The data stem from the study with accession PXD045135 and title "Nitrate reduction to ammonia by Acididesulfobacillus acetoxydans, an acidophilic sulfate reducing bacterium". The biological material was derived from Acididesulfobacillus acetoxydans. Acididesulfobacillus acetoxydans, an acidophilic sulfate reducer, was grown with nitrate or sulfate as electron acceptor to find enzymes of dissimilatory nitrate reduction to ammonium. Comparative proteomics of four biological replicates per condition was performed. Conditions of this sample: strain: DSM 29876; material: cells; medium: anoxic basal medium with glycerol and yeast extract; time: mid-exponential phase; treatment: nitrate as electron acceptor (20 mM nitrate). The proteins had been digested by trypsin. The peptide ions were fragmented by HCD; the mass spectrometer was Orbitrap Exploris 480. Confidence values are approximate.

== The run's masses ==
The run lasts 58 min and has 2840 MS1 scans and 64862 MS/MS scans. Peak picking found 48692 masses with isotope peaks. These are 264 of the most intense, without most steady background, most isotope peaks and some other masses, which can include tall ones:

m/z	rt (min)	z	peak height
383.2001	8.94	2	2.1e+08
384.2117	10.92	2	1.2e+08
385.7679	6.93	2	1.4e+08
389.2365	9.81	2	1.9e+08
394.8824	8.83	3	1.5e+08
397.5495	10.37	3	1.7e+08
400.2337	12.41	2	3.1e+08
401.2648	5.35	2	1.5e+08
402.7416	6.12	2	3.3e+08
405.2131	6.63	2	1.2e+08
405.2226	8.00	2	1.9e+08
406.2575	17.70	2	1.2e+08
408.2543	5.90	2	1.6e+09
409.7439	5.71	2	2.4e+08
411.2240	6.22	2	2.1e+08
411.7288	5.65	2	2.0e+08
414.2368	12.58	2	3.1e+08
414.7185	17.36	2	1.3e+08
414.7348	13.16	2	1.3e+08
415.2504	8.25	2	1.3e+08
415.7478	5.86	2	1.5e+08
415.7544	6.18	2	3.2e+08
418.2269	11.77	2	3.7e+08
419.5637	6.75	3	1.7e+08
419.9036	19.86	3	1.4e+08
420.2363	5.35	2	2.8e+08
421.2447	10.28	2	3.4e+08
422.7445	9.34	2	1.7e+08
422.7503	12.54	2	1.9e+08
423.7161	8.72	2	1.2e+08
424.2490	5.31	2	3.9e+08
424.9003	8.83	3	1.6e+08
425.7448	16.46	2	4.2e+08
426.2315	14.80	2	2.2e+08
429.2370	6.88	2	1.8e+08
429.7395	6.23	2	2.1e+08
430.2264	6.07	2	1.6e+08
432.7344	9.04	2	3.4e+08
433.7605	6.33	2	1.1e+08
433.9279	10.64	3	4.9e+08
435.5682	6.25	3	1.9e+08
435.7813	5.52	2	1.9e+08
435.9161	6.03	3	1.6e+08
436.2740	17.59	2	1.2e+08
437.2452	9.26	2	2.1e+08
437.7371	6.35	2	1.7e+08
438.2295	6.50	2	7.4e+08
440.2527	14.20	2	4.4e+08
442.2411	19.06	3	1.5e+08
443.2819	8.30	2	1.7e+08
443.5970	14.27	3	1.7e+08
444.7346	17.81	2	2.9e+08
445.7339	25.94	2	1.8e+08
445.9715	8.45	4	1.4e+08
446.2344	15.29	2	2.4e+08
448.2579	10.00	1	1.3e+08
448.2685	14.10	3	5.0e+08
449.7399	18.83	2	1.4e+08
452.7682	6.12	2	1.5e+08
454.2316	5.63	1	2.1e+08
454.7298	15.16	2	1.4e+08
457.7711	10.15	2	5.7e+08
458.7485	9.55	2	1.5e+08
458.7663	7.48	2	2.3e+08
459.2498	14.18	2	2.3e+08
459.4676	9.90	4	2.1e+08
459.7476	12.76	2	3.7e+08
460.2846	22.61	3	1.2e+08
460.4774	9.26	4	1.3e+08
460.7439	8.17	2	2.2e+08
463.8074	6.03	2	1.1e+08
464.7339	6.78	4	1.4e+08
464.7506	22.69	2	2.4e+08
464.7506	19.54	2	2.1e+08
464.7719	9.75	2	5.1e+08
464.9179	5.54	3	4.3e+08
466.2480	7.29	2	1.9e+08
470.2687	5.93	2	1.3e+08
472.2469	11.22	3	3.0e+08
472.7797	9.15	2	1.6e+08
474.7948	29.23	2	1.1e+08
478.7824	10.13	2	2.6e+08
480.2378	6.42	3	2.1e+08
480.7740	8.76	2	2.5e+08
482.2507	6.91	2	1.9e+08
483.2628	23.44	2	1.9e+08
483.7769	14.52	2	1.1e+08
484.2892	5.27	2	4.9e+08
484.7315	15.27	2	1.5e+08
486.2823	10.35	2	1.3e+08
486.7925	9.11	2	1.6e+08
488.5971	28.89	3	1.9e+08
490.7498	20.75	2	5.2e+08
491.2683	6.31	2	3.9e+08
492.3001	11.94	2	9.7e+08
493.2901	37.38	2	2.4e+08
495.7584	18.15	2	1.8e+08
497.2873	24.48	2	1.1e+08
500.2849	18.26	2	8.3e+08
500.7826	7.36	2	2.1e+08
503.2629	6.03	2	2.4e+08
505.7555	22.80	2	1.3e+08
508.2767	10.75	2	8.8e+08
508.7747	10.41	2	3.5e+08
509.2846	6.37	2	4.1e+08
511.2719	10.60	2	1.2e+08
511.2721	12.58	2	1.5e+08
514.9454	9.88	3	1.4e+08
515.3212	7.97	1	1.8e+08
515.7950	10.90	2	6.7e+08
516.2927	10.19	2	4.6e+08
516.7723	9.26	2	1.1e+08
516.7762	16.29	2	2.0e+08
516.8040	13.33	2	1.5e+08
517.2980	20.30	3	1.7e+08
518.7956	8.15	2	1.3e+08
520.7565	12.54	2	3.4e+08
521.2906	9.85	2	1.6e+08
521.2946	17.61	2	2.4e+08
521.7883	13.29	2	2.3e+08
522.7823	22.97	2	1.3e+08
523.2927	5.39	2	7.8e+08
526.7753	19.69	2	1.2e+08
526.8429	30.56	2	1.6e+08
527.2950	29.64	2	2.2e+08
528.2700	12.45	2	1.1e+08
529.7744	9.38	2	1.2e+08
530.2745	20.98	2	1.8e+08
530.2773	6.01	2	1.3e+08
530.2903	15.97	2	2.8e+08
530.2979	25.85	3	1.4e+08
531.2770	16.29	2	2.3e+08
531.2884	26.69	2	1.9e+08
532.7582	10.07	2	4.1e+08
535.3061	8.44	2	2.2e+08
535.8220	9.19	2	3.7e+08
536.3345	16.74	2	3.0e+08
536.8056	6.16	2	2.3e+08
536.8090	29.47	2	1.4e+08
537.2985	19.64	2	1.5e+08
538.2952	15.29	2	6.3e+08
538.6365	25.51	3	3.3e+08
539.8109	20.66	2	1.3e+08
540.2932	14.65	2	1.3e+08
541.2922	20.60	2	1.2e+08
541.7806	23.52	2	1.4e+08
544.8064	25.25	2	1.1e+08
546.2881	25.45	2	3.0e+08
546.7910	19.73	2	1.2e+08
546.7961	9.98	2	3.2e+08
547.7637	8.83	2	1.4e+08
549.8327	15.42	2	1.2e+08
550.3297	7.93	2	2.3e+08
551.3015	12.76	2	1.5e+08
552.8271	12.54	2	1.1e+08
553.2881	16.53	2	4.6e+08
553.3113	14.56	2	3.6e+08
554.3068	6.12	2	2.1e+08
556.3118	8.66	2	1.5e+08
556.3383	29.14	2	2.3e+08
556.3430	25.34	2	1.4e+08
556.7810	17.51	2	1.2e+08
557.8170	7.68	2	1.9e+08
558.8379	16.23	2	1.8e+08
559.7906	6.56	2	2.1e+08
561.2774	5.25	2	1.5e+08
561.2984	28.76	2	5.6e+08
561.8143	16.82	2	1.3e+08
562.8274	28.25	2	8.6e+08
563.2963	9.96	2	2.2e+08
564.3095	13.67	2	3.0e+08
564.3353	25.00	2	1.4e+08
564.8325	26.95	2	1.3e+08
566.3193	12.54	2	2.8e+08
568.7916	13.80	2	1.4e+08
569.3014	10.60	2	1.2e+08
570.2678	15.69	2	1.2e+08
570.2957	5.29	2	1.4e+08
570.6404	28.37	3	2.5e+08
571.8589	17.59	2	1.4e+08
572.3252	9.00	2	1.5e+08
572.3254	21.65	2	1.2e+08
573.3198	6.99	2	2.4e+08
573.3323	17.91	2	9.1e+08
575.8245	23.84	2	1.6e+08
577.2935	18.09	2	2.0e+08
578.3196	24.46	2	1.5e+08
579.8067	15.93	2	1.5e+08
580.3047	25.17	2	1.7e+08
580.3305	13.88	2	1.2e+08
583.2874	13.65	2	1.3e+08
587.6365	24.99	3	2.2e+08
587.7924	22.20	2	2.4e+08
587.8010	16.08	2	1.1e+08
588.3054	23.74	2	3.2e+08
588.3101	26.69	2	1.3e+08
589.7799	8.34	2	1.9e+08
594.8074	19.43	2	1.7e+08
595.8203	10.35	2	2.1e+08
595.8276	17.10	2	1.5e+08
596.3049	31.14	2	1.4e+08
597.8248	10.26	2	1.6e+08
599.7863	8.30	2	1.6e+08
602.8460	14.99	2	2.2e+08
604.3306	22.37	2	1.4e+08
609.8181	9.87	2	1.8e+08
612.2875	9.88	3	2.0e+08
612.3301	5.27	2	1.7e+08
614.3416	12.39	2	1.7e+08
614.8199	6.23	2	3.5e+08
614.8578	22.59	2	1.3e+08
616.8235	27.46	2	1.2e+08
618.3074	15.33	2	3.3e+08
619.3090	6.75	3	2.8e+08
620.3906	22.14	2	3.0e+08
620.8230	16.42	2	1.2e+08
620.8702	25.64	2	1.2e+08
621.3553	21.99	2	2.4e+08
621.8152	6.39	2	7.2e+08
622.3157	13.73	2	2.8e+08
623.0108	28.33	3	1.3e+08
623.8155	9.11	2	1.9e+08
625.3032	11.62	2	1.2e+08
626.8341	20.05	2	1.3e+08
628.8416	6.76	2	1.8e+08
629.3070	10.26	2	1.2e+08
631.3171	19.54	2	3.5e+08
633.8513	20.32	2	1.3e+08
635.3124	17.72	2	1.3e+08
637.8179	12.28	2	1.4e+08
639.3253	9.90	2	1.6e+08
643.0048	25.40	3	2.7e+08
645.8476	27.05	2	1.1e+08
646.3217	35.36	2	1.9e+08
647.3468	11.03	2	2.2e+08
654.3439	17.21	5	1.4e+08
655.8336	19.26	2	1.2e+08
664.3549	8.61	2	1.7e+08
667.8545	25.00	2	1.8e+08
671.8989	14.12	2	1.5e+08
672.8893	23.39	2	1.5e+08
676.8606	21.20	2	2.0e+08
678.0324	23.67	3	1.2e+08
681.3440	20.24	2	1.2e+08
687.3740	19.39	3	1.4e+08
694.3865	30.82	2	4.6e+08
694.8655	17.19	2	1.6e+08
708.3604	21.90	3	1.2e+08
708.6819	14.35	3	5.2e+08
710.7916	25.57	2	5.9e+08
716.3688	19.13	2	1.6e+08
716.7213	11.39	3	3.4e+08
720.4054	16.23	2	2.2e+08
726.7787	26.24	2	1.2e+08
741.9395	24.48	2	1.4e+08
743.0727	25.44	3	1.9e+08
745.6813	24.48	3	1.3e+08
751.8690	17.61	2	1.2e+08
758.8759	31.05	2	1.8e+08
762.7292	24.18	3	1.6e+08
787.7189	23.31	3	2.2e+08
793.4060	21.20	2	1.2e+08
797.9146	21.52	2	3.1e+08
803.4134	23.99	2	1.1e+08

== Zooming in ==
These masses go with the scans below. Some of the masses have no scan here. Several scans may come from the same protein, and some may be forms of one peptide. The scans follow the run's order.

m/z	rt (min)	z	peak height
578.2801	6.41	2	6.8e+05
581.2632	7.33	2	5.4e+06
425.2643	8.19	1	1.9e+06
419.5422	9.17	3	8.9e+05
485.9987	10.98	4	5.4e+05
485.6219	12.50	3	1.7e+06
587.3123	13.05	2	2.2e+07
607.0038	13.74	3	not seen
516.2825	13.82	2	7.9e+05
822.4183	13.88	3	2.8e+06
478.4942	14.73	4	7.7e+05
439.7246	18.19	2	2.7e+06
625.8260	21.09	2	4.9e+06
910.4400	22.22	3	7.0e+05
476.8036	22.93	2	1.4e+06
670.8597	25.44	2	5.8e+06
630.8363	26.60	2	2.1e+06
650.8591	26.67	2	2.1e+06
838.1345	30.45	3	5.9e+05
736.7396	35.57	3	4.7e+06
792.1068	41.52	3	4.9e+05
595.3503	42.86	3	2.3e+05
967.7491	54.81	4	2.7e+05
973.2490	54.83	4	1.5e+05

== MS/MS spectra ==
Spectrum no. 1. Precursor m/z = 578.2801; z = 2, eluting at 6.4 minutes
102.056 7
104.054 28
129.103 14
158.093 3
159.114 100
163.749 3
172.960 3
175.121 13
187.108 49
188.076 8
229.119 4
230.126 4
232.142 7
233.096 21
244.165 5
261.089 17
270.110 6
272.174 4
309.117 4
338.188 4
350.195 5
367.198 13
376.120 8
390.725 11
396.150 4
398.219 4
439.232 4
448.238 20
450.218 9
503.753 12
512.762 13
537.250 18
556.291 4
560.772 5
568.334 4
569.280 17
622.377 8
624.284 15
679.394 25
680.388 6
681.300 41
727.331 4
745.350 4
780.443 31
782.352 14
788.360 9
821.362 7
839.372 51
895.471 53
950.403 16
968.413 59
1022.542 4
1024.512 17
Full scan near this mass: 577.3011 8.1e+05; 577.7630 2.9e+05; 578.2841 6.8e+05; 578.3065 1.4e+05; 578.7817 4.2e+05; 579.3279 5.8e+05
Fragment annotation: y1 = 175.12, y2 = 338.19, y5 = 622.38, y6 = 679.39, y7 = 780.44, y7^2+ = 390.73, y8 = 895.47, y8^2+ = 448.24, y9 = 1024.51, y9^2+ = 512.76, b2 = 261.09, b3 = 376.12, y1-NH3 = 158.09, y8-H2O^2+ = 439.23, y9-H2O^2+ = 503.75, a2 = 233.10, prec-H2O^2+ = 569.28, Imm-E = 102.06, Imm-M = 104.05
Rank 1: MEDTGGKVYR (confidence 0.99)
From: Probable nicotinate-nucleotide adenylyltransferase (nadD, A0A8S0XUG5)
Further peaks fit a co-eluting peptide: SVEGTGSSSMGR (2+), giving b2 = 187.11, y2 = 232.14, y4 = 450.22, y5 = 537.25, y6 = 624.28, y7 = 681.30, y8 = 782.35, y9 = 839.37, y10 = 968.41

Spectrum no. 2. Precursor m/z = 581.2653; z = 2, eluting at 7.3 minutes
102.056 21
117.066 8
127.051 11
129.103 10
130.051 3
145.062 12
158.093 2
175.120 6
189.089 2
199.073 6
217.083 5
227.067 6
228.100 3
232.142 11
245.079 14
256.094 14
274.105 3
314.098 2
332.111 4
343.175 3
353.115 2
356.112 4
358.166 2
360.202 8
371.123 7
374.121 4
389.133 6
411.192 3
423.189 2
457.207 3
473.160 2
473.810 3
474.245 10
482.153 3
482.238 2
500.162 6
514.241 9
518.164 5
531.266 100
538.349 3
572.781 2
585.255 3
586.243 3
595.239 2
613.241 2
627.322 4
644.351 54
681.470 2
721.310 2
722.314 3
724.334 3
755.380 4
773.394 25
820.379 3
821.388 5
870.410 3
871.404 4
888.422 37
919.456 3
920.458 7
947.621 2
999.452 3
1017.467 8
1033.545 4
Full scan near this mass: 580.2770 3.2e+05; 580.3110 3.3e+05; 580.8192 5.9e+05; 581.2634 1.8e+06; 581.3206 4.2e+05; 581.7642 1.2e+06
Fragment annotation: y1 = 175.12, y2 = 232.14, y3 = 360.20, y4 = 474.25, y5 = 531.27, y6 = 644.35, y7 = 773.39, y8 = 888.42, y9 = 1017.47, b2 = 145.06, b3 = 274.11, b4 = 389.13, y1-NH3 = 158.09, y3-NH3 = 343.18, y5-NH3 = 514.24, y6-NH3 = 627.32, y7-H2O = 755.38, y8-H2O = 870.41, y8-NH3 = 871.40, y9-H2O = 999.45, b2-H2O = 127.05, b3-H2O = 256.09, b4-H2O = 371.12, b5-H2O = 500.16, a2 = 117.07, internal SE-CO = 189.09, internal SE-H2O = 199.07, internal SE = 217.08, internal ED-H2O = 227.07, internal ED = 245.08, internal SED-H2O = 314.10, internal SED = 332.11, internal EDE-H2O = 356.11, internal EDE = 374.12, Imm-E = 102.06
Rank 1: GSEDELGNQGR (confidence 0.99)
From: NAD kinase (nadK, A0A8S0X609)

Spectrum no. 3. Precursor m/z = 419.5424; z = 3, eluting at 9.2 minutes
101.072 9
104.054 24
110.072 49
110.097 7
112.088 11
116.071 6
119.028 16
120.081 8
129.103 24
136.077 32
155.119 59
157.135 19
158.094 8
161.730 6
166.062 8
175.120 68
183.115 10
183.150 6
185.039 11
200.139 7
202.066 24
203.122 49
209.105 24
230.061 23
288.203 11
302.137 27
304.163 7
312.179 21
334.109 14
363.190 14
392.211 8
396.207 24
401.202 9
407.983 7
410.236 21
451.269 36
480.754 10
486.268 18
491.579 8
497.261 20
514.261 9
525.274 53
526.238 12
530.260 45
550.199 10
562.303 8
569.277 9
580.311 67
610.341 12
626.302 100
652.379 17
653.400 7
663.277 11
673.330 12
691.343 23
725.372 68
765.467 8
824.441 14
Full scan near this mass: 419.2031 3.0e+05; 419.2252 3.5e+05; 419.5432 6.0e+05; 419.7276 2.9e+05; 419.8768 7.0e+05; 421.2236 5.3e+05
Fragment annotation: y1 = 175.12, y2 = 312.18, y4 = 569.28, y5 = 626.30, y6 = 725.37, y6^2+ = 363.19, y7 = 824.44, y1-NH3 = 158.09, a2 = 203.12, internal SDV = 302.14, internal MSD = 334.11, internal SDVV = 401.20, Imm-Q = 101.07, Imm-M = 104.05, Imm-H = 110.07, Imm-R-NH3 = 112.09
Rank 1: VMSDVVGQEHR (confidence 0.99)
From: Flagellum-specific ATP synthase (DEACI_0267, A0A8S0Y4I3)

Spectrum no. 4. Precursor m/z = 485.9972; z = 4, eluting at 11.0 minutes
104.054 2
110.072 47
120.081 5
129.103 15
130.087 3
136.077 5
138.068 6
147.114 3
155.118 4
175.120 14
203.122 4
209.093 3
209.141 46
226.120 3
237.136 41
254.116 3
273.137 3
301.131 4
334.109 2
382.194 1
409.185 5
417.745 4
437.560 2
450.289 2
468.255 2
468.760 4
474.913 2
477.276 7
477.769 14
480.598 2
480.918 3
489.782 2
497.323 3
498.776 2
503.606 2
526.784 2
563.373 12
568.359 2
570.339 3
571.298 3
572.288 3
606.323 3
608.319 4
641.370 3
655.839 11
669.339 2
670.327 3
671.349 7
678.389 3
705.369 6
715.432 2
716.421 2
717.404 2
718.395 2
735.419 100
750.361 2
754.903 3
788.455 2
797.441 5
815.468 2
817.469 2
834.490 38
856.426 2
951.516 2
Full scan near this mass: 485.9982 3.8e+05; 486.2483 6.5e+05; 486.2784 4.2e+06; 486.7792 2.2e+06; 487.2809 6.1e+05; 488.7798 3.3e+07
Fragment annotation: y1 = 175.12, y9^2+ = 498.78, y12^2+ = 655.84, y12^3+ = 437.56, y13^2+ = 705.37, y14^2+ = 754.90, y14^3+ = 503.61, b7-H2O = 670.33, a2 = 203.12, Imm-M = 104.05, Imm-H = 110.07
Rank 1: VMSDVVGQEHRESAAAVR (confidence 0.90)
From: Flagellum-specific ATP synthase (DEACI_0267, A0A8S0Y4I3)
Further peaks fit a co-eluting peptide: HVGDIFKR (2+), giving b2 = 237.14, b4 = 409.19, y3 = 450.29, y4 = 563.37, b6 = 669.34, y6 = 735.42, b7 = 797.44, y7 = 834.49

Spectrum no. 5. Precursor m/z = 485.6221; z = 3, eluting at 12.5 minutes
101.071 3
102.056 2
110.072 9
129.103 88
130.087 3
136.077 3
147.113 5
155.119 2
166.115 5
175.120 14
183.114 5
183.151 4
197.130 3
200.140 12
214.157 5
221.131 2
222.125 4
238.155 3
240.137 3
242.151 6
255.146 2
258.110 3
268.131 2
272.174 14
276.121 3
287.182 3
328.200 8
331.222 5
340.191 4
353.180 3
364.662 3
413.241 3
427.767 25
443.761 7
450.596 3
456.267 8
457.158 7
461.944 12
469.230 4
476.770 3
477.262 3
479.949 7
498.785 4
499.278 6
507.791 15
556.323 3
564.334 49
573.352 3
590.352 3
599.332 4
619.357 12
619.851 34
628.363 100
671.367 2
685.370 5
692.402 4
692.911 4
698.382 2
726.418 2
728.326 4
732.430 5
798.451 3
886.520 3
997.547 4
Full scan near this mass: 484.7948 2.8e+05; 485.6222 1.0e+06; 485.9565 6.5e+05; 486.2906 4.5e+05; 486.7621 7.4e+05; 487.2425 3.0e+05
Fragment annotation: y1 = 175.12, y2 = 331.22, y2^2+ = 166.12, y4 = 573.35, y4^2+ = 287.18, y7 = 886.52, y7^2+ = 443.76, y8^2+ = 507.79, y9^2+ = 564.33, y10^2+ = 628.36, y11^2+ = 692.40, y11^3+ = 461.94, b2 = 200.14, b3 = 328.20, y3-NH3^2+ = 222.13, y4-NH3 = 556.32, y5-NH3 = 685.37, y6-NH3 = 798.45, y8-NH3 = 997.55, y8-H2O^2+ = 498.79, y8-NH3^2+ = 499.28, y10-H2O^2+ = 619.36, y10-NH3^2+ = 619.85, b2-NH3 = 183.11, prec-NH3^3+ = 479.95, internal QI-CO = 214.16, internal QI = 242.15, Imm-Q = 101.07, Imm-E = 102.06, y11^2+ iso1 = 692.91
Rank 1: AKQIQALELERR (confidence 0.99)
From: 3-isopropylmalate dehydratase (DEACI_0558, A0A8S0XX40)

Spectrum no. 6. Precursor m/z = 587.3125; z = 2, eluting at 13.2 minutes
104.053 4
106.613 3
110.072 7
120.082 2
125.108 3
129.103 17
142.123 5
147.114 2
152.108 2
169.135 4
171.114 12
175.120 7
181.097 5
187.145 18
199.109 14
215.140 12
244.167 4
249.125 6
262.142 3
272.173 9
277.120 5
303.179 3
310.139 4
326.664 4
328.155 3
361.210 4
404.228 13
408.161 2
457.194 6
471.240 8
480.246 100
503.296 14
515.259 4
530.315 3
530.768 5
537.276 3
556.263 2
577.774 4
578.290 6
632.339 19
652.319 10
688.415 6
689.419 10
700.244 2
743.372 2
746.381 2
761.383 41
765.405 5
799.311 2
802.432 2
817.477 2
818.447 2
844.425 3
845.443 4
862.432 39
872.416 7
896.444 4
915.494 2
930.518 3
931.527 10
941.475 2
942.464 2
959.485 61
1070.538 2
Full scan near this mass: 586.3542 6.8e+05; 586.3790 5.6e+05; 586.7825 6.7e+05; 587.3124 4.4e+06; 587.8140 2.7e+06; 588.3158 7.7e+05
Fragment annotation: y1 = 175.12, y3 = 303.18, y4 = 404.23, y5 = 503.30, y6 = 632.34, y7 = 761.38, y8 = 862.43, y9 = 959.49, y9^2+ = 480.25, y10^2+ = 530.77, b2 = 215.14, y7-H2O = 743.37, y8-H2O = 844.43, y9-H2O = 941.48, y9-NH3 = 942.46, y9-H2O^2+ = 471.24, a2 = 187.15, internal TP-CO = 171.11, internal TP-H2O = 181.10, internal TP = 199.11, internal PTE-H2O = 310.14, internal PTE = 328.16, internal PTEE = 457.19, internal PTEEV = 556.26
Rank 1: LTPTEEVTGAR (confidence 0.99)
From: 3-isopropylmalate dehydratase (DEACI_0558, A0A8S0XX40)
Further peaks fit a co-eluting peptide: EFMIHNEPR (2+), giving y2 = 272.17, b2 = 277.12, b3 = 408.16, y4 = 515.26, y5 = 652.32, y6 = 765.41, y7 = 896.44

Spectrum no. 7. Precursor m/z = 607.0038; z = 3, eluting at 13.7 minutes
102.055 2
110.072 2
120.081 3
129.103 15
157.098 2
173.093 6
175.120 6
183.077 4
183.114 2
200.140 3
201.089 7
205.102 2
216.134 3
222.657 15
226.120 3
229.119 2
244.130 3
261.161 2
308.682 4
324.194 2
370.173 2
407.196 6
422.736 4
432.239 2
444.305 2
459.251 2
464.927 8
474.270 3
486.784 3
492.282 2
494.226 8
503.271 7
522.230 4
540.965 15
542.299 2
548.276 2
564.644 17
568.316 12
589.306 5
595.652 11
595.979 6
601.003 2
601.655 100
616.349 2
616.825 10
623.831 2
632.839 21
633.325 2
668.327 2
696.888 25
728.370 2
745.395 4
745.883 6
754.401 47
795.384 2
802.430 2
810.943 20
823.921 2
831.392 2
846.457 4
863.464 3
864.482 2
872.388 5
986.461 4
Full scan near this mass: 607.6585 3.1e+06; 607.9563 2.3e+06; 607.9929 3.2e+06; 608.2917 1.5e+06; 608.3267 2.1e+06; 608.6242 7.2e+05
Fragment annotation: y7 = 863.46, y7^2+ = 432.24, y11^2+ = 616.83, y1-H2O = 129.10, y7-NH3 = 846.46, b3-NH3 = 324.19, a2 = 200.14, prec-H2O^3+ = 601.00, Imm-E = 102.06, Imm-H = 110.07, Imm-F = 120.08
Rank 1: QVLFVPTGNPPHKQEK (confidence 0.60)
From: Probable nicotinate-nucleotide adenylyltransferase (nadD, A0A8S0XUG5), if the peptide is right

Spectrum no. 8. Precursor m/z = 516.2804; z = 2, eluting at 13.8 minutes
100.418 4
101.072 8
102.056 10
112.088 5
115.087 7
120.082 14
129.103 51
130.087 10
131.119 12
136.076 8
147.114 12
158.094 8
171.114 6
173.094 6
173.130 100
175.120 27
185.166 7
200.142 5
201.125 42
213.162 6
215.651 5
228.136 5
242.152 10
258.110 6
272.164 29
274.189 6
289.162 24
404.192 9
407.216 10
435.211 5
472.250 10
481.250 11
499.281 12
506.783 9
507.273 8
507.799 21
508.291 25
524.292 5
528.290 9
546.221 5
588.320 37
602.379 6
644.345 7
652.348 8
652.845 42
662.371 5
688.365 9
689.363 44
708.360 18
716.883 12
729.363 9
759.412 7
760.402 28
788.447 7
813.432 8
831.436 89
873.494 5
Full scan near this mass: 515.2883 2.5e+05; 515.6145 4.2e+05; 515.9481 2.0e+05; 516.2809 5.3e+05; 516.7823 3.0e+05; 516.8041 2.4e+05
Fragment annotation: y1 = 175.12, y3 = 289.16, y4 = 404.19, y6 = 588.32, y7 = 689.36, y8 = 760.40, y9 = 831.44, b2 = 201.13, b3 = 272.16, y1-NH3 = 158.09, y9-H2O = 813.43, y9-H2O^2+ = 407.22, a2 = 173.13, prec-H2O^2+ = 507.27, internal AT = 173.09, Imm-R-NH3 = 112.09
Rank 1: SIAATAIN[Deamidated]GGR (confidence 0.99)
From: 3-isopropylmalate dehydratase (DEACI_0558, A0A8S0XX40)

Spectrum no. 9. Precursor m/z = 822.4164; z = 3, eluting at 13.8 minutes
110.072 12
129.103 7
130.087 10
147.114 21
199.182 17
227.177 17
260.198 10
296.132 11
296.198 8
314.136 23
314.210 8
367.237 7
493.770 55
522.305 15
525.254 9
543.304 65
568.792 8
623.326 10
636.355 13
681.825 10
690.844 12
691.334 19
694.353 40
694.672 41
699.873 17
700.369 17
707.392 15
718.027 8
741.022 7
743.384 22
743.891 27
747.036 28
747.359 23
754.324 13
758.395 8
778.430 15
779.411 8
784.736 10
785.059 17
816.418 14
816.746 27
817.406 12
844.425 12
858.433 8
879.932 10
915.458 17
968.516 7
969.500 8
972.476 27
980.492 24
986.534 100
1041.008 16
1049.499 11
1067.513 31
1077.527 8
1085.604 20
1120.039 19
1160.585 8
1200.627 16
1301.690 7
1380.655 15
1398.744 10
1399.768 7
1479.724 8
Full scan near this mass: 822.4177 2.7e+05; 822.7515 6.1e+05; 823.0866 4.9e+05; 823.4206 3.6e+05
Fragment annotation: y1 = 147.11, y2 = 260.20, y8 = 986.53, y8^2+ = 493.77, y9 = 1085.60, y9^2+ = 543.30, y10 = 1200.63, y11 = 1301.69, y12 = 1398.74, y12^2+ = 699.87, y13^2+ = 743.38, y15^2+ = 844.43, y16^2+ = 879.93, y17^2+ = 915.46, y18^2+ = 972.48, y19^2+ = 1041.01, y21^2+ = 1120.04, b2 = 227.18, b3 = 314.21, b5 = 522.31, b6 = 636.36, b7 = 707.39, b8 = 778.43, b10 = 980.49, b11 = 1067.51, b14 = 1380.66, b15 = 1479.72, y1-H2O = 129.10, y1-NH3 = 130.09, y6-NH3 = 758.40, y8-H2O = 968.52, y8-NH3 = 969.50, b3-H2O = 296.20, b4-H2O = 367.24, b11-H2O = 1049.50, b11-H2O^2+ = 525.25, b14-H2O^2+ = 681.83, a2 = 199.18, prec-H2O^3+ = 816.42, prec-NH3^3+ = 816.75, internal PTD = 314.14, Imm-H = 110.07, y12^2+ iso1 = 700.37, y13^2+ iso1 = 743.89
Rank 1: ILSAHNAASDSPTDVPNERETLK (confidence 0.99)
From: 3-isopropylmalate dehydratase (DEACI_0558, A0A8S0XX40)

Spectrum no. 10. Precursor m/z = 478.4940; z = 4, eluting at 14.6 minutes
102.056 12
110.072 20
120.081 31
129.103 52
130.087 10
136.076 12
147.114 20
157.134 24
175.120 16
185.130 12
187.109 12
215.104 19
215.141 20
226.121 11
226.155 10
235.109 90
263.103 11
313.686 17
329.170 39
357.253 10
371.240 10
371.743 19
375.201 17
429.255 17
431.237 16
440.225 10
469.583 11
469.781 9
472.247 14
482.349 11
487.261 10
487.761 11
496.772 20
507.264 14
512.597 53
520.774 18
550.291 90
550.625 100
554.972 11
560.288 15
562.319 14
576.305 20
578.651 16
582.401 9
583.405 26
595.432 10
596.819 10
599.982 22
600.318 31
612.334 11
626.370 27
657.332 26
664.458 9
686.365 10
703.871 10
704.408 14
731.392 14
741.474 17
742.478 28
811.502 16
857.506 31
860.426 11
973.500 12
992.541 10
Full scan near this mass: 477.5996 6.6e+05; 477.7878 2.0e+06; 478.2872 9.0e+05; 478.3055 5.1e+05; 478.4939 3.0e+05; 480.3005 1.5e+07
Fragment annotation: y1 = 175.12, y4 = 431.24, y5 = 560.29, y6 = 657.33, y6^2+ = 329.17, y12^2+ = 703.87, y12^3+ = 469.58, y13^3+ = 512.60, y14^3+ = 550.29, b2 = 263.10, b7 = 860.43, a2 = 235.11, Imm-E = 102.06, Imm-H = 110.07, Imm-F = 120.08, y14^3+ iso1 = 550.63
Rank 1: DFLEQARKEHPEAQGR (confidence 0.99)
From: Probable nicotinate-nucleotide adenylyltransferase (nadD, A0A8S0XUG5)

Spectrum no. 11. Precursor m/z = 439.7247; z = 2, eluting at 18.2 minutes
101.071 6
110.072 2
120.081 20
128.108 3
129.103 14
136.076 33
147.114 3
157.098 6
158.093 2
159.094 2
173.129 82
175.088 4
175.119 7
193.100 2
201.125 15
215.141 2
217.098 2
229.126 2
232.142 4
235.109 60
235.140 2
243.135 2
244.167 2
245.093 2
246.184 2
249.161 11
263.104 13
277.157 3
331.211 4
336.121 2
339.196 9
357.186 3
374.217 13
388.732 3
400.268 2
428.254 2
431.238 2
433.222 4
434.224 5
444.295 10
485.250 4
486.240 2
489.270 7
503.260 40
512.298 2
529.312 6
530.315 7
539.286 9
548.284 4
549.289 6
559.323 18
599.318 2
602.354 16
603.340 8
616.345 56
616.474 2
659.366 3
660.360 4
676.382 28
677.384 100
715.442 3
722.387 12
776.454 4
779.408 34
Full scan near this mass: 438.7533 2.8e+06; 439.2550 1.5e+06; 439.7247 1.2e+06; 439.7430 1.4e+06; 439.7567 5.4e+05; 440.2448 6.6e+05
Fragment annotation: y1 = 175.12, y3 = 374.22, y4 = 503.26, y5 = 616.35, b2 = 263.10, y1-NH3 = 158.09, y3-NH3 = 357.19, y4-H2O = 485.25, y5-NH3 = 599.32, b2-H2O = 245.09, a2 = 235.11, Imm-Q = 101.07, Imm-F = 120.08
Rank 1: DFLEQAR (confidence 0.98)
From: Probable nicotinate-nucleotide adenylyltransferase (nadD, A0A8S0XUG5)
Further peaks fit a co-eluting peptide: VGYDLVGR (2+), giving b2 = 157.10, y2 = 232.14, y3 = 331.21, y4 = 444.30, y5 = 559.32, y6 = 722.39, y7 = 779.41

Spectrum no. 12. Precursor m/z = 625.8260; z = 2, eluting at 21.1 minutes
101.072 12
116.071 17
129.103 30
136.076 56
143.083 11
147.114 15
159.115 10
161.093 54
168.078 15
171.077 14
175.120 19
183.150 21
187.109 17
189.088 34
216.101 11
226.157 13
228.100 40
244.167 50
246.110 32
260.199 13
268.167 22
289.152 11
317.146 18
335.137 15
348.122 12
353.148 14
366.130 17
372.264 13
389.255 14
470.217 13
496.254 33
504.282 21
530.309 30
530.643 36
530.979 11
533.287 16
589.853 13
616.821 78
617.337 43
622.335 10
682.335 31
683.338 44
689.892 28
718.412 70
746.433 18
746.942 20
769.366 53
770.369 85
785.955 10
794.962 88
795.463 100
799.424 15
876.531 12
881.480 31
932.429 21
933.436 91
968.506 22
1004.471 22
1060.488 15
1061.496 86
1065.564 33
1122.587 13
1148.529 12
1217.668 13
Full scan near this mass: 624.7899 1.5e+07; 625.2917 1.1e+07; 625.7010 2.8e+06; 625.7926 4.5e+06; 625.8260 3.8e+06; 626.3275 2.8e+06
Fragment annotation: y1 = 175.12, y3 = 389.26, y4 = 504.28, y6 = 718.41, y7 = 881.48, y8 = 968.51, y9 = 1065.56, y9^2+ = 533.29, y10 = 1122.59, b2-H2O = 168.08, b4-NH3 = 353.15, a1 = 101.07, prec-H2O^2+ = 616.82, Imm-Y = 136.08
Rank 1: QGPSYTIDTLR (confidence 0.99)
From: Probable nicotinate-nucleotide adenylyltransferase (nadD, A0A8S0XUG5)
Further peaks fit a co-eluting peptide: TSGAYSWGTYR (2+), giving b2 = 189.09, b3 = 246.11, b4 = 317.15, y4 = 496.25, y5 = 682.34, y6 = 769.37, y7 = 932.43, y9 = 1060.49

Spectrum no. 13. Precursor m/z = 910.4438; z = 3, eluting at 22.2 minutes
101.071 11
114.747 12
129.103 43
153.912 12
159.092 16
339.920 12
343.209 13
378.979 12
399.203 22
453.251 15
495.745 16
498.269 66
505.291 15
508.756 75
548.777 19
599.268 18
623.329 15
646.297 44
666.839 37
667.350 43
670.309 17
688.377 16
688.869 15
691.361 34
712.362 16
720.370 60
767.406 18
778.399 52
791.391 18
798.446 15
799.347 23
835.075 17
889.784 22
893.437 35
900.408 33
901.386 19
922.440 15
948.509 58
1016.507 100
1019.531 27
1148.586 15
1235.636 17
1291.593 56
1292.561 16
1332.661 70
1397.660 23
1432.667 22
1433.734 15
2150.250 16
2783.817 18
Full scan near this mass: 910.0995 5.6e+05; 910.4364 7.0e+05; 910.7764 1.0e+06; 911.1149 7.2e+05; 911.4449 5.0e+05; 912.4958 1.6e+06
Fragment annotation: y5 = 505.29, y7 = 691.36, y8 = 778.40, y10 = 948.51, y11 = 1019.53, y12 = 1148.59, y14 = 1332.66, y14^2+ = 666.84, y15 = 1433.73, b5 = 399.20, b6 = 498.27, b9 = 767.41, b15 = 1397.66, y1-H2O = 129.10, internal PTAAEE = 599.27, Imm-Q = 101.07
Rank 1: AAAGQVPTAAEEAETPSEAGISGETGISK (confidence 0.90)
From: 3-isopropylmalate dehydratase (DEACI_0558, A0A8S0XX40)

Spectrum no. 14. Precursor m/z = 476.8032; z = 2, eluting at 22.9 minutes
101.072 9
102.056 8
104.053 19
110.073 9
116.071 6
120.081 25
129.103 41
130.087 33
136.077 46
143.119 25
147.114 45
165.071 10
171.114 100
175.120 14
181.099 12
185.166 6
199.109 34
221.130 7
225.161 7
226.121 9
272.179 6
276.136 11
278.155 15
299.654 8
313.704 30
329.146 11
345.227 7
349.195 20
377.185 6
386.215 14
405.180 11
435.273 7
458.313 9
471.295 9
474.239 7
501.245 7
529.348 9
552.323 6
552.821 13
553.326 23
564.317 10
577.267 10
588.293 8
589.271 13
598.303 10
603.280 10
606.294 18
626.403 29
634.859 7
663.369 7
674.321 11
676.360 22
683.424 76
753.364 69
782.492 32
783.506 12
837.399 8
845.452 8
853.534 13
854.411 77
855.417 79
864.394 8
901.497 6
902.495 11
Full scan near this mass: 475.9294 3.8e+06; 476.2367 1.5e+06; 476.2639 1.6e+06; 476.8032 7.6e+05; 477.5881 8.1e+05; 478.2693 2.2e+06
Fragment annotation: y1 = 175.12, y3 = 345.23, y4 = 458.31, y5 = 529.35, y6 = 626.40, y6^2+ = 313.70, y7 = 683.42, y8 = 782.49, y9 = 853.53, b2 = 171.11, a2 = 143.12, internal GPA = 226.12
Rank 1: VAVGPALLGR (confidence 0.99)
From: Flagellum-specific ATP synthase (DEACI_0267, A0A8S0Y4I3)

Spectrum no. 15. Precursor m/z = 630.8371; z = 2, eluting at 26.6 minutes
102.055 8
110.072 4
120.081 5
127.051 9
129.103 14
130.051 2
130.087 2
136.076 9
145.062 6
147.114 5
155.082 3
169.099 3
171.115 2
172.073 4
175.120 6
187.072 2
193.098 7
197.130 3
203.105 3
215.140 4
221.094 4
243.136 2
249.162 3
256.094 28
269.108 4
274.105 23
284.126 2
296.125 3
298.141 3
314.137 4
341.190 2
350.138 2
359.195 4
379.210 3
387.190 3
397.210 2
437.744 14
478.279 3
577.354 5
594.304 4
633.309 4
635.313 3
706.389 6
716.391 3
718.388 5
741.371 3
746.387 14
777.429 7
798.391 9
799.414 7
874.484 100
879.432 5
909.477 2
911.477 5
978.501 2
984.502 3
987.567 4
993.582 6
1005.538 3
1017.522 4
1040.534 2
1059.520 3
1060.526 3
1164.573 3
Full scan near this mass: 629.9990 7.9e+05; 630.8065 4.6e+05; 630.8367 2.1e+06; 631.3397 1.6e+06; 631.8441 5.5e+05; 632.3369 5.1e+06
Fragment annotation: y1 = 175.12, y3 = 379.21, y4 = 478.28, y5 = 577.35, y6 = 706.39, y7 = 777.43, y8 = 874.48, y8^2+ = 437.74, y9 = 987.57, b2 = 145.06, b3 = 274.11, b4 = 387.19, b2-H2O = 127.05, b3-H2O = 256.09, a4 = 359.20, internal PA = 169.10, internal EI-CO = 215.14, internal EI = 243.14, internal PAE = 298.14, internal PAEV = 397.21, Imm-E = 102.06, Imm-F = 120.08
Rank 1: GSEIPAEVVGFR (confidence 0.99)
From: Flagellum-specific ATP synthase (DEACI_0267, A0A8S0Y4I3)

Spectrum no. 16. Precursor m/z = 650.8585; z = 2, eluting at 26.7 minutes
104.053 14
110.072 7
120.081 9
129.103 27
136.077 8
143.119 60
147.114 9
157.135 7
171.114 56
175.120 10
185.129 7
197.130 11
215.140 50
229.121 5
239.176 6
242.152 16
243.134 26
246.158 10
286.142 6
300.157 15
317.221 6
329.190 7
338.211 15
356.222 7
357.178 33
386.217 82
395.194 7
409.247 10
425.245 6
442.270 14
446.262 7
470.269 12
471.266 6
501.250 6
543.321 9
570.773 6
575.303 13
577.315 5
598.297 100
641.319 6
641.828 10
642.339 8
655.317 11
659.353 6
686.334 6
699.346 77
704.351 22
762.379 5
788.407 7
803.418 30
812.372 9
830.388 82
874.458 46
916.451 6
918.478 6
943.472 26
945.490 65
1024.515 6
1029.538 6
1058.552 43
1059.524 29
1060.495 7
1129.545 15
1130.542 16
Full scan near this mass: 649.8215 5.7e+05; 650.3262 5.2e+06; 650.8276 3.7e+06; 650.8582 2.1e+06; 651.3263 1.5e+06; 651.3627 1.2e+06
Fragment annotation: y1 = 147.11, y3 = 317.22, y4 = 446.26, y5 = 575.30, y6 = 704.35, y7 = 803.42, y8 = 874.46, y9 = 945.49, b2 = 243.13, b3 = 356.22, y1-H2O = 129.10, y6-H2O = 686.33, b3-H2O = 338.21, b4-H2O = 409.25, a2 = 215.14, prec-NH3^2+ = 642.34, internal AVE = 300.16
Rank 1: EILAAVEEEGLK (confidence 0.99)
From: 3-isopropylmalate dehydratase (DEACI_0558, A0A8S0XX40)
Further peaks fit a co-eluting peptide: GLADLMTPDGPGR (2+), giving b2 = 171.11, y1 = 175.12, b3 = 242.15, b4 = 357.18, y4 = 386.22, y6 = 598.30, y7 = 699.35, y8 = 830.39, y9 = 943.47

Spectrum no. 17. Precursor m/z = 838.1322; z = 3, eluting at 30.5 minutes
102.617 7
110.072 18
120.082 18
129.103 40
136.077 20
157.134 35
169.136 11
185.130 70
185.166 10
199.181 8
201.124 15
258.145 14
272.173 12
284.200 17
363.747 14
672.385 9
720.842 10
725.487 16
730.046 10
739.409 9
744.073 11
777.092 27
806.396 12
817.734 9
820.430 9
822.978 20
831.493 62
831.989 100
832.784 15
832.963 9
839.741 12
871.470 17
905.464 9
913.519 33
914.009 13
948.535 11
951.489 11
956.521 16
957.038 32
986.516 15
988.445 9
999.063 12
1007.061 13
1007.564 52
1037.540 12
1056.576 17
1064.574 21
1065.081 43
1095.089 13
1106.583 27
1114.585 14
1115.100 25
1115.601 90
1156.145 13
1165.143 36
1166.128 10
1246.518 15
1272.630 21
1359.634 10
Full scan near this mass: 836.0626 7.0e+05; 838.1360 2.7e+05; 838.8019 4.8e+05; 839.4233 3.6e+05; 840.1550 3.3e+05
Fragment annotation: y2 = 272.17, y6 = 725.49, y14^2+ = 831.49, y17^2+ = 1007.06, y18^2+ = 1064.57, y19^2+ = 1115.10, b2 = 185.13, b3 = 284.20, b18^2+ = 986.52, y14-NH3^2+ = 822.98, y19-NH3^2+ = 1106.58, a2 = 157.13, Imm-F = 120.08, Imm-Y = 136.08, y14^2+ iso1 = 831.99, y18^2+ iso1 = 1065.08
Rank 1: ALVTDTSYPLFNRPPDALLRPR (confidence 0.90)
From: Flagellum-specific ATP synthase (DEACI_0267, A0A8S0Y4I3)

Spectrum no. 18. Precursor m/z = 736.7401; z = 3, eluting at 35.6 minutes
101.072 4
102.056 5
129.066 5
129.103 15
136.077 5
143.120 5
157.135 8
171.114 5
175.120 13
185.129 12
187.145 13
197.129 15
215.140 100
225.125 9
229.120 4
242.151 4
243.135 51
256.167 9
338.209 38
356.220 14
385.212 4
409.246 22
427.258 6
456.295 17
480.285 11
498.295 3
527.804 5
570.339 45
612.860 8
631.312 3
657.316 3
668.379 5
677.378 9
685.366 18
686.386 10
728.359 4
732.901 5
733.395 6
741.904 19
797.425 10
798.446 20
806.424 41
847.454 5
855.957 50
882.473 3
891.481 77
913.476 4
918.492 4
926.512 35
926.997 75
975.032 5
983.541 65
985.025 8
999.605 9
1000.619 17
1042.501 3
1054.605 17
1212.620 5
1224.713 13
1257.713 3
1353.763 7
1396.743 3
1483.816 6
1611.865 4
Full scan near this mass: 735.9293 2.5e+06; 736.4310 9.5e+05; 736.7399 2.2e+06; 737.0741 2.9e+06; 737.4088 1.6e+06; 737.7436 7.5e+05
Compared with scan 16, this peptide measures about 907.50 Da heavier. Recurring here: that scan's b2 and b3. Moved by the same mass: that scan's y1 to 1054.61 (y9 here), y3 to 1224.71 (y11 here), y4 to 1353.76 (y12 here).
Fragment annotation: y1 = 175.12, y4 = 456.30, y5 = 570.34, y6 = 685.37, y7 = 798.45, y8 = 926.51, y9 = 1054.61, y9^2+ = 527.80, y11 = 1224.71, y11^2+ = 612.86, y12 = 1353.76, y12^2+ = 677.38, y13^2+ = 741.90, y14^2+ = 806.42, y15^2+ = 855.96, y16^2+ = 891.48, y17^2+ = 927.00, y18^2+ = 983.54, b2 = 243.14, b3 = 356.22, b4 = 427.26, b5 = 498.30, y12-H2O^2+ = 668.38, y13-H2O^2+ = 732.90, y13-NH3^2+ = 733.40, y14-H2O^2+ = 797.43, y16-H2O^2+ = 882.47, y17-NH3^2+ = 918.49, y18-NH3^2+ = 975.03, b2-H2O = 225.13, b3-H2O = 338.21, b4-H2O = 409.25, b5-H2O = 480.29, a1 = 102.06, a2 = 215.14, internal AV-CO = 143.12, internal LA-CO = 157.14, internal AV = 171.11, internal LA = 185.13, internal VE = 229.12, internal QL = 242.15, internal LAA = 256.17, Imm-Q = 101.07
Rank 1: EILAAVEEEGLKQLDNPAIR (confidence 0.99)
From: 3-isopropylmalate dehydratase (DEACI_0558, A0A8S0XX40)

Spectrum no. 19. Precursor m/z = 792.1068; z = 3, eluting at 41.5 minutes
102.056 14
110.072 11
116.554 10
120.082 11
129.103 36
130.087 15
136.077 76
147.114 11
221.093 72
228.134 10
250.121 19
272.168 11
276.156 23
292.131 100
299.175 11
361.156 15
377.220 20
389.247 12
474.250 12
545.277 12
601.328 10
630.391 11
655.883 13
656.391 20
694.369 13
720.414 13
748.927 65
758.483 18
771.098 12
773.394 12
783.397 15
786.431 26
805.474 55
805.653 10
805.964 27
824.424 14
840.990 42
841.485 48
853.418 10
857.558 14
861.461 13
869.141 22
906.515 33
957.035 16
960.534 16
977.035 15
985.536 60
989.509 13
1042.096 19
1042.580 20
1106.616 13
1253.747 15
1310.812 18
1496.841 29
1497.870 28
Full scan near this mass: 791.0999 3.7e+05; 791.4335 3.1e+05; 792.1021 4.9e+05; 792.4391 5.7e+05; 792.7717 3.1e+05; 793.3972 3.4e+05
Fragment annotation: y1 = 147.11, y2 = 276.16, y3 = 389.25, y5 = 630.39, y6 = 758.48, y7 = 857.56, y11 = 1253.75, y12^2+ = 655.88, y13^2+ = 720.41, y14 = 1496.84, y14^2+ = 748.93, y15^2+ = 805.47, y16^2+ = 840.99, y17^2+ = 906.52, y18^2+ = 957.04, y19^2+ = 985.54, y20^2+ = 1042.10, b2 = 221.09, b3 = 292.13, y1-H2O = 129.10, y1-NH3 = 130.09, y19-NH3^2+ = 977.04, b6-H2O = 545.28, prec-NH3^3+ = 786.43, internal GALG = 299.18, internal GTMA = 361.16, Imm-E = 102.06, Imm-Y = 136.08, y16^2+ iso1 = 841.49
Rank 1: YGALGTMAIGEGGPELVKQLLEK (confidence 0.90)
From: 3-isopropylmalate dehydratase (DEACI_0558, A0A8S0XX40)

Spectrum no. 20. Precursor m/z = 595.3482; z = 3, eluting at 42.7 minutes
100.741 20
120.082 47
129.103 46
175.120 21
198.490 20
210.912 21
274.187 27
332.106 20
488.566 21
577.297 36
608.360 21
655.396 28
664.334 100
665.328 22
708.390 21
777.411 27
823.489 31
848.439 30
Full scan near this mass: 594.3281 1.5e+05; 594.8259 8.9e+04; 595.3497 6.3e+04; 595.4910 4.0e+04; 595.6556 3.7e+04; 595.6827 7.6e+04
Fragment annotation: y1 = 175.12, y2 = 274.19, y5 = 577.30, y6 = 664.33, y7 = 777.41, y8 = 848.44, b6 = 655.40, b8 = 823.49
Rank 1: ISLLEVPALAISSTDVR (confidence 0.99)
From: Probable nicotinate-nucleotide adenylyltransferase (nadD, A0A8S0XUG5)

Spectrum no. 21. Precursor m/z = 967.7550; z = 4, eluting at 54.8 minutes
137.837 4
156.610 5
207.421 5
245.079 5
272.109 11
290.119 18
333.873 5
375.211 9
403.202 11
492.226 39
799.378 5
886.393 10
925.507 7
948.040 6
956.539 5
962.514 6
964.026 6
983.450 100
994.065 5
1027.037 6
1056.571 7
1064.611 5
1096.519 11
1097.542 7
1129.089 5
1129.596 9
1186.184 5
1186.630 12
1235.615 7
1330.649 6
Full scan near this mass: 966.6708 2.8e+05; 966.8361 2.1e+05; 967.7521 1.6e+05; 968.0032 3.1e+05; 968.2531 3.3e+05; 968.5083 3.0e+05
Fragment annotation: y8 = 886.39, y9 = 983.45, y9^2+ = 492.23, y10 = 1096.52, b3 = 290.12, b4 = 403.20, b20^2+ = 1056.57, y23-H2O^2+ = 1235.62, b3-H2O = 272.11, internal DE = 245.08
Rank 1: MSALPENLLLQVAAVLHDPVTTTDELIPSGETSSYR (confidence 0.60)
From: 3-isopropylmalate dehydratase (DEACI_0558, A0A8S0XX40), if the peptide is right

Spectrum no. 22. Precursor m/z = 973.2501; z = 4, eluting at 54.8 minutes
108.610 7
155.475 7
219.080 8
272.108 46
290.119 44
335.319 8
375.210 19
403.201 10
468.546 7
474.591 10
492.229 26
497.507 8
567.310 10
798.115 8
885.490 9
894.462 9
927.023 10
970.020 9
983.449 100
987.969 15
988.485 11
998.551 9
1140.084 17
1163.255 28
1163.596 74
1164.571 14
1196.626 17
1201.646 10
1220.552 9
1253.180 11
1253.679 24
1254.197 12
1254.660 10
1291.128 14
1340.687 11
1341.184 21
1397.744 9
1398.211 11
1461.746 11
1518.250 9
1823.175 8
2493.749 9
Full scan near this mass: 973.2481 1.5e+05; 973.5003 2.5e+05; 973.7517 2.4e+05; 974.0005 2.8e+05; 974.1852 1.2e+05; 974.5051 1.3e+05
Fragment annotation: y9 = 983.45, y9^2+ = 492.23, y18^2+ = 987.97, y24^2+ = 1291.13, y32^3+ = 1163.26, b2 = 219.08, b3 = 290.12, b4 = 403.20, b25^2+ = 1341.18, b26^2+ = 1397.74, b3-H2O = 272.11, b19-NH3^2+ = 998.55, a4 = 375.21, y32^3+ iso1 = 1163.60
Rank 1: MSALPENLLLQVAAVLHDPVTTTDELIPSGETSSYR and a sodium ion in place of a proton (+21.982 Da), position not fixed by the fragments (confidence 0.40)
From: 3-isopropylmalate dehydratase (DEACI_0558, A0A8S0XX40), if the peptide is right

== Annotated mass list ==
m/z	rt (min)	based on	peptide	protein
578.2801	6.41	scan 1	MEDTGGKVYR	nadD
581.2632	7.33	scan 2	GSEDELGNQGR	nadK
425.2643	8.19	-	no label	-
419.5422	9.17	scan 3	VMSDVVGQEHR	Flagellum-specific ATP synthase (A0A8S0Y4I3)
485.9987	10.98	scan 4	VMSDVVGQEHRESAAAVR	Flagellum-specific ATP synthase (A0A8S0Y4I3)
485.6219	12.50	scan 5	AKQIQALELERR	3-isopropylmalate dehydratase (A0A8S0XX40)
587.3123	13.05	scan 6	LTPTEEVTGAR	3-isopropylmalate dehydratase (A0A8S0XX40)
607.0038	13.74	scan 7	QVLFVPTGNPPHKQEK (uncertain)	nadD, if the peptide is right
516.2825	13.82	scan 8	SIAATAIN[Deamidated]GGR	3-isopropylmalate dehydratase (A0A8S0XX40)
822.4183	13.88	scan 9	ILSAHNAASDSPTDVPNERETLK	3-isopropylmalate dehydratase (A0A8S0XX40)
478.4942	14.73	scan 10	DFLEQARKEHPEAQGR	nadD
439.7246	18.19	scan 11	DFLEQAR	nadD
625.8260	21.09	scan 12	QGPSYTIDTLR	nadD
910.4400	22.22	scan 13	AAAGQVPTAAEEAETPSEAGISGETGISK	3-isopropylmalate dehydratase (A0A8S0XX40)
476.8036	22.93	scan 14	VAVGPALLGR	Flagellum-specific ATP synthase (A0A8S0Y4I3)
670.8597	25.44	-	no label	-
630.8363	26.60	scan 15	GSEIPAEVVGFR	Flagellum-specific ATP synthase (A0A8S0Y4I3)
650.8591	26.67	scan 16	EILAAVEEEGLK	3-isopropylmalate dehydratase (A0A8S0XX40)
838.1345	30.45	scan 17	ALVTDTSYPLFNRPPDALLRPR	Flagellum-specific ATP synthase (A0A8S0Y4I3)
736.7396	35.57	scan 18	EILAAVEEEGLKQLDNPAIR	3-isopropylmalate dehydratase (A0A8S0XX40)
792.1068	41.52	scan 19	YGALGTMAIGEGGPELVKQLLEK	3-isopropylmalate dehydratase (A0A8S0XX40)
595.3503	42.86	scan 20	ISLLEVPALAISSTDVR	nadD
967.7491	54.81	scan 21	MSALPENLLLQVAAVLHDPVTTTDELIPSGETSSYR (uncertain)	3-isopropylmalate dehydratase (A0A8S0XX40), if the peptide is right
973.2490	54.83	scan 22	MSALPENLLLQVAAVLHDPVTTTDELIPSGETSSYR, carrying a sodium ion in place of a proton (+21.982 Da) at an undetermined site (only a guess)	3-isopropylmalate dehydratase (A0A8S0XX40), if the peptide is right

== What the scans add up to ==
- Scans 1, 10, 11, 12 and 20: 5 peptides of Probable nicotinate-nucleotide adenylyltransferase (nadD, A0A8S0XUG5). These scans cover residues 19-28, 105-115 and 165-197 of its 227 residues. Scan 7 may belong here too.
- Scans 3, 4, 14, 15 and 17: 5 peptides of Flagellum-specific ATP synthase (DEACI_0267, A0A8S0Y4I3). These scans cover residues 39-50, 80-89, 102-123 and 342-359 of its 425 residues.
- Scans 5, 6, 8, 9, 13, 16, 18 and 19: 8 peptides of 3-isopropylmalate dehydratase (DEACI_0558, A0A8S0XX40). These scans cover residues 69-91, 190-212, 356-375, 505-515, 626-637, 648-658 and 711-739 of its 910 residues. Scans 21 and 22 may belong here too.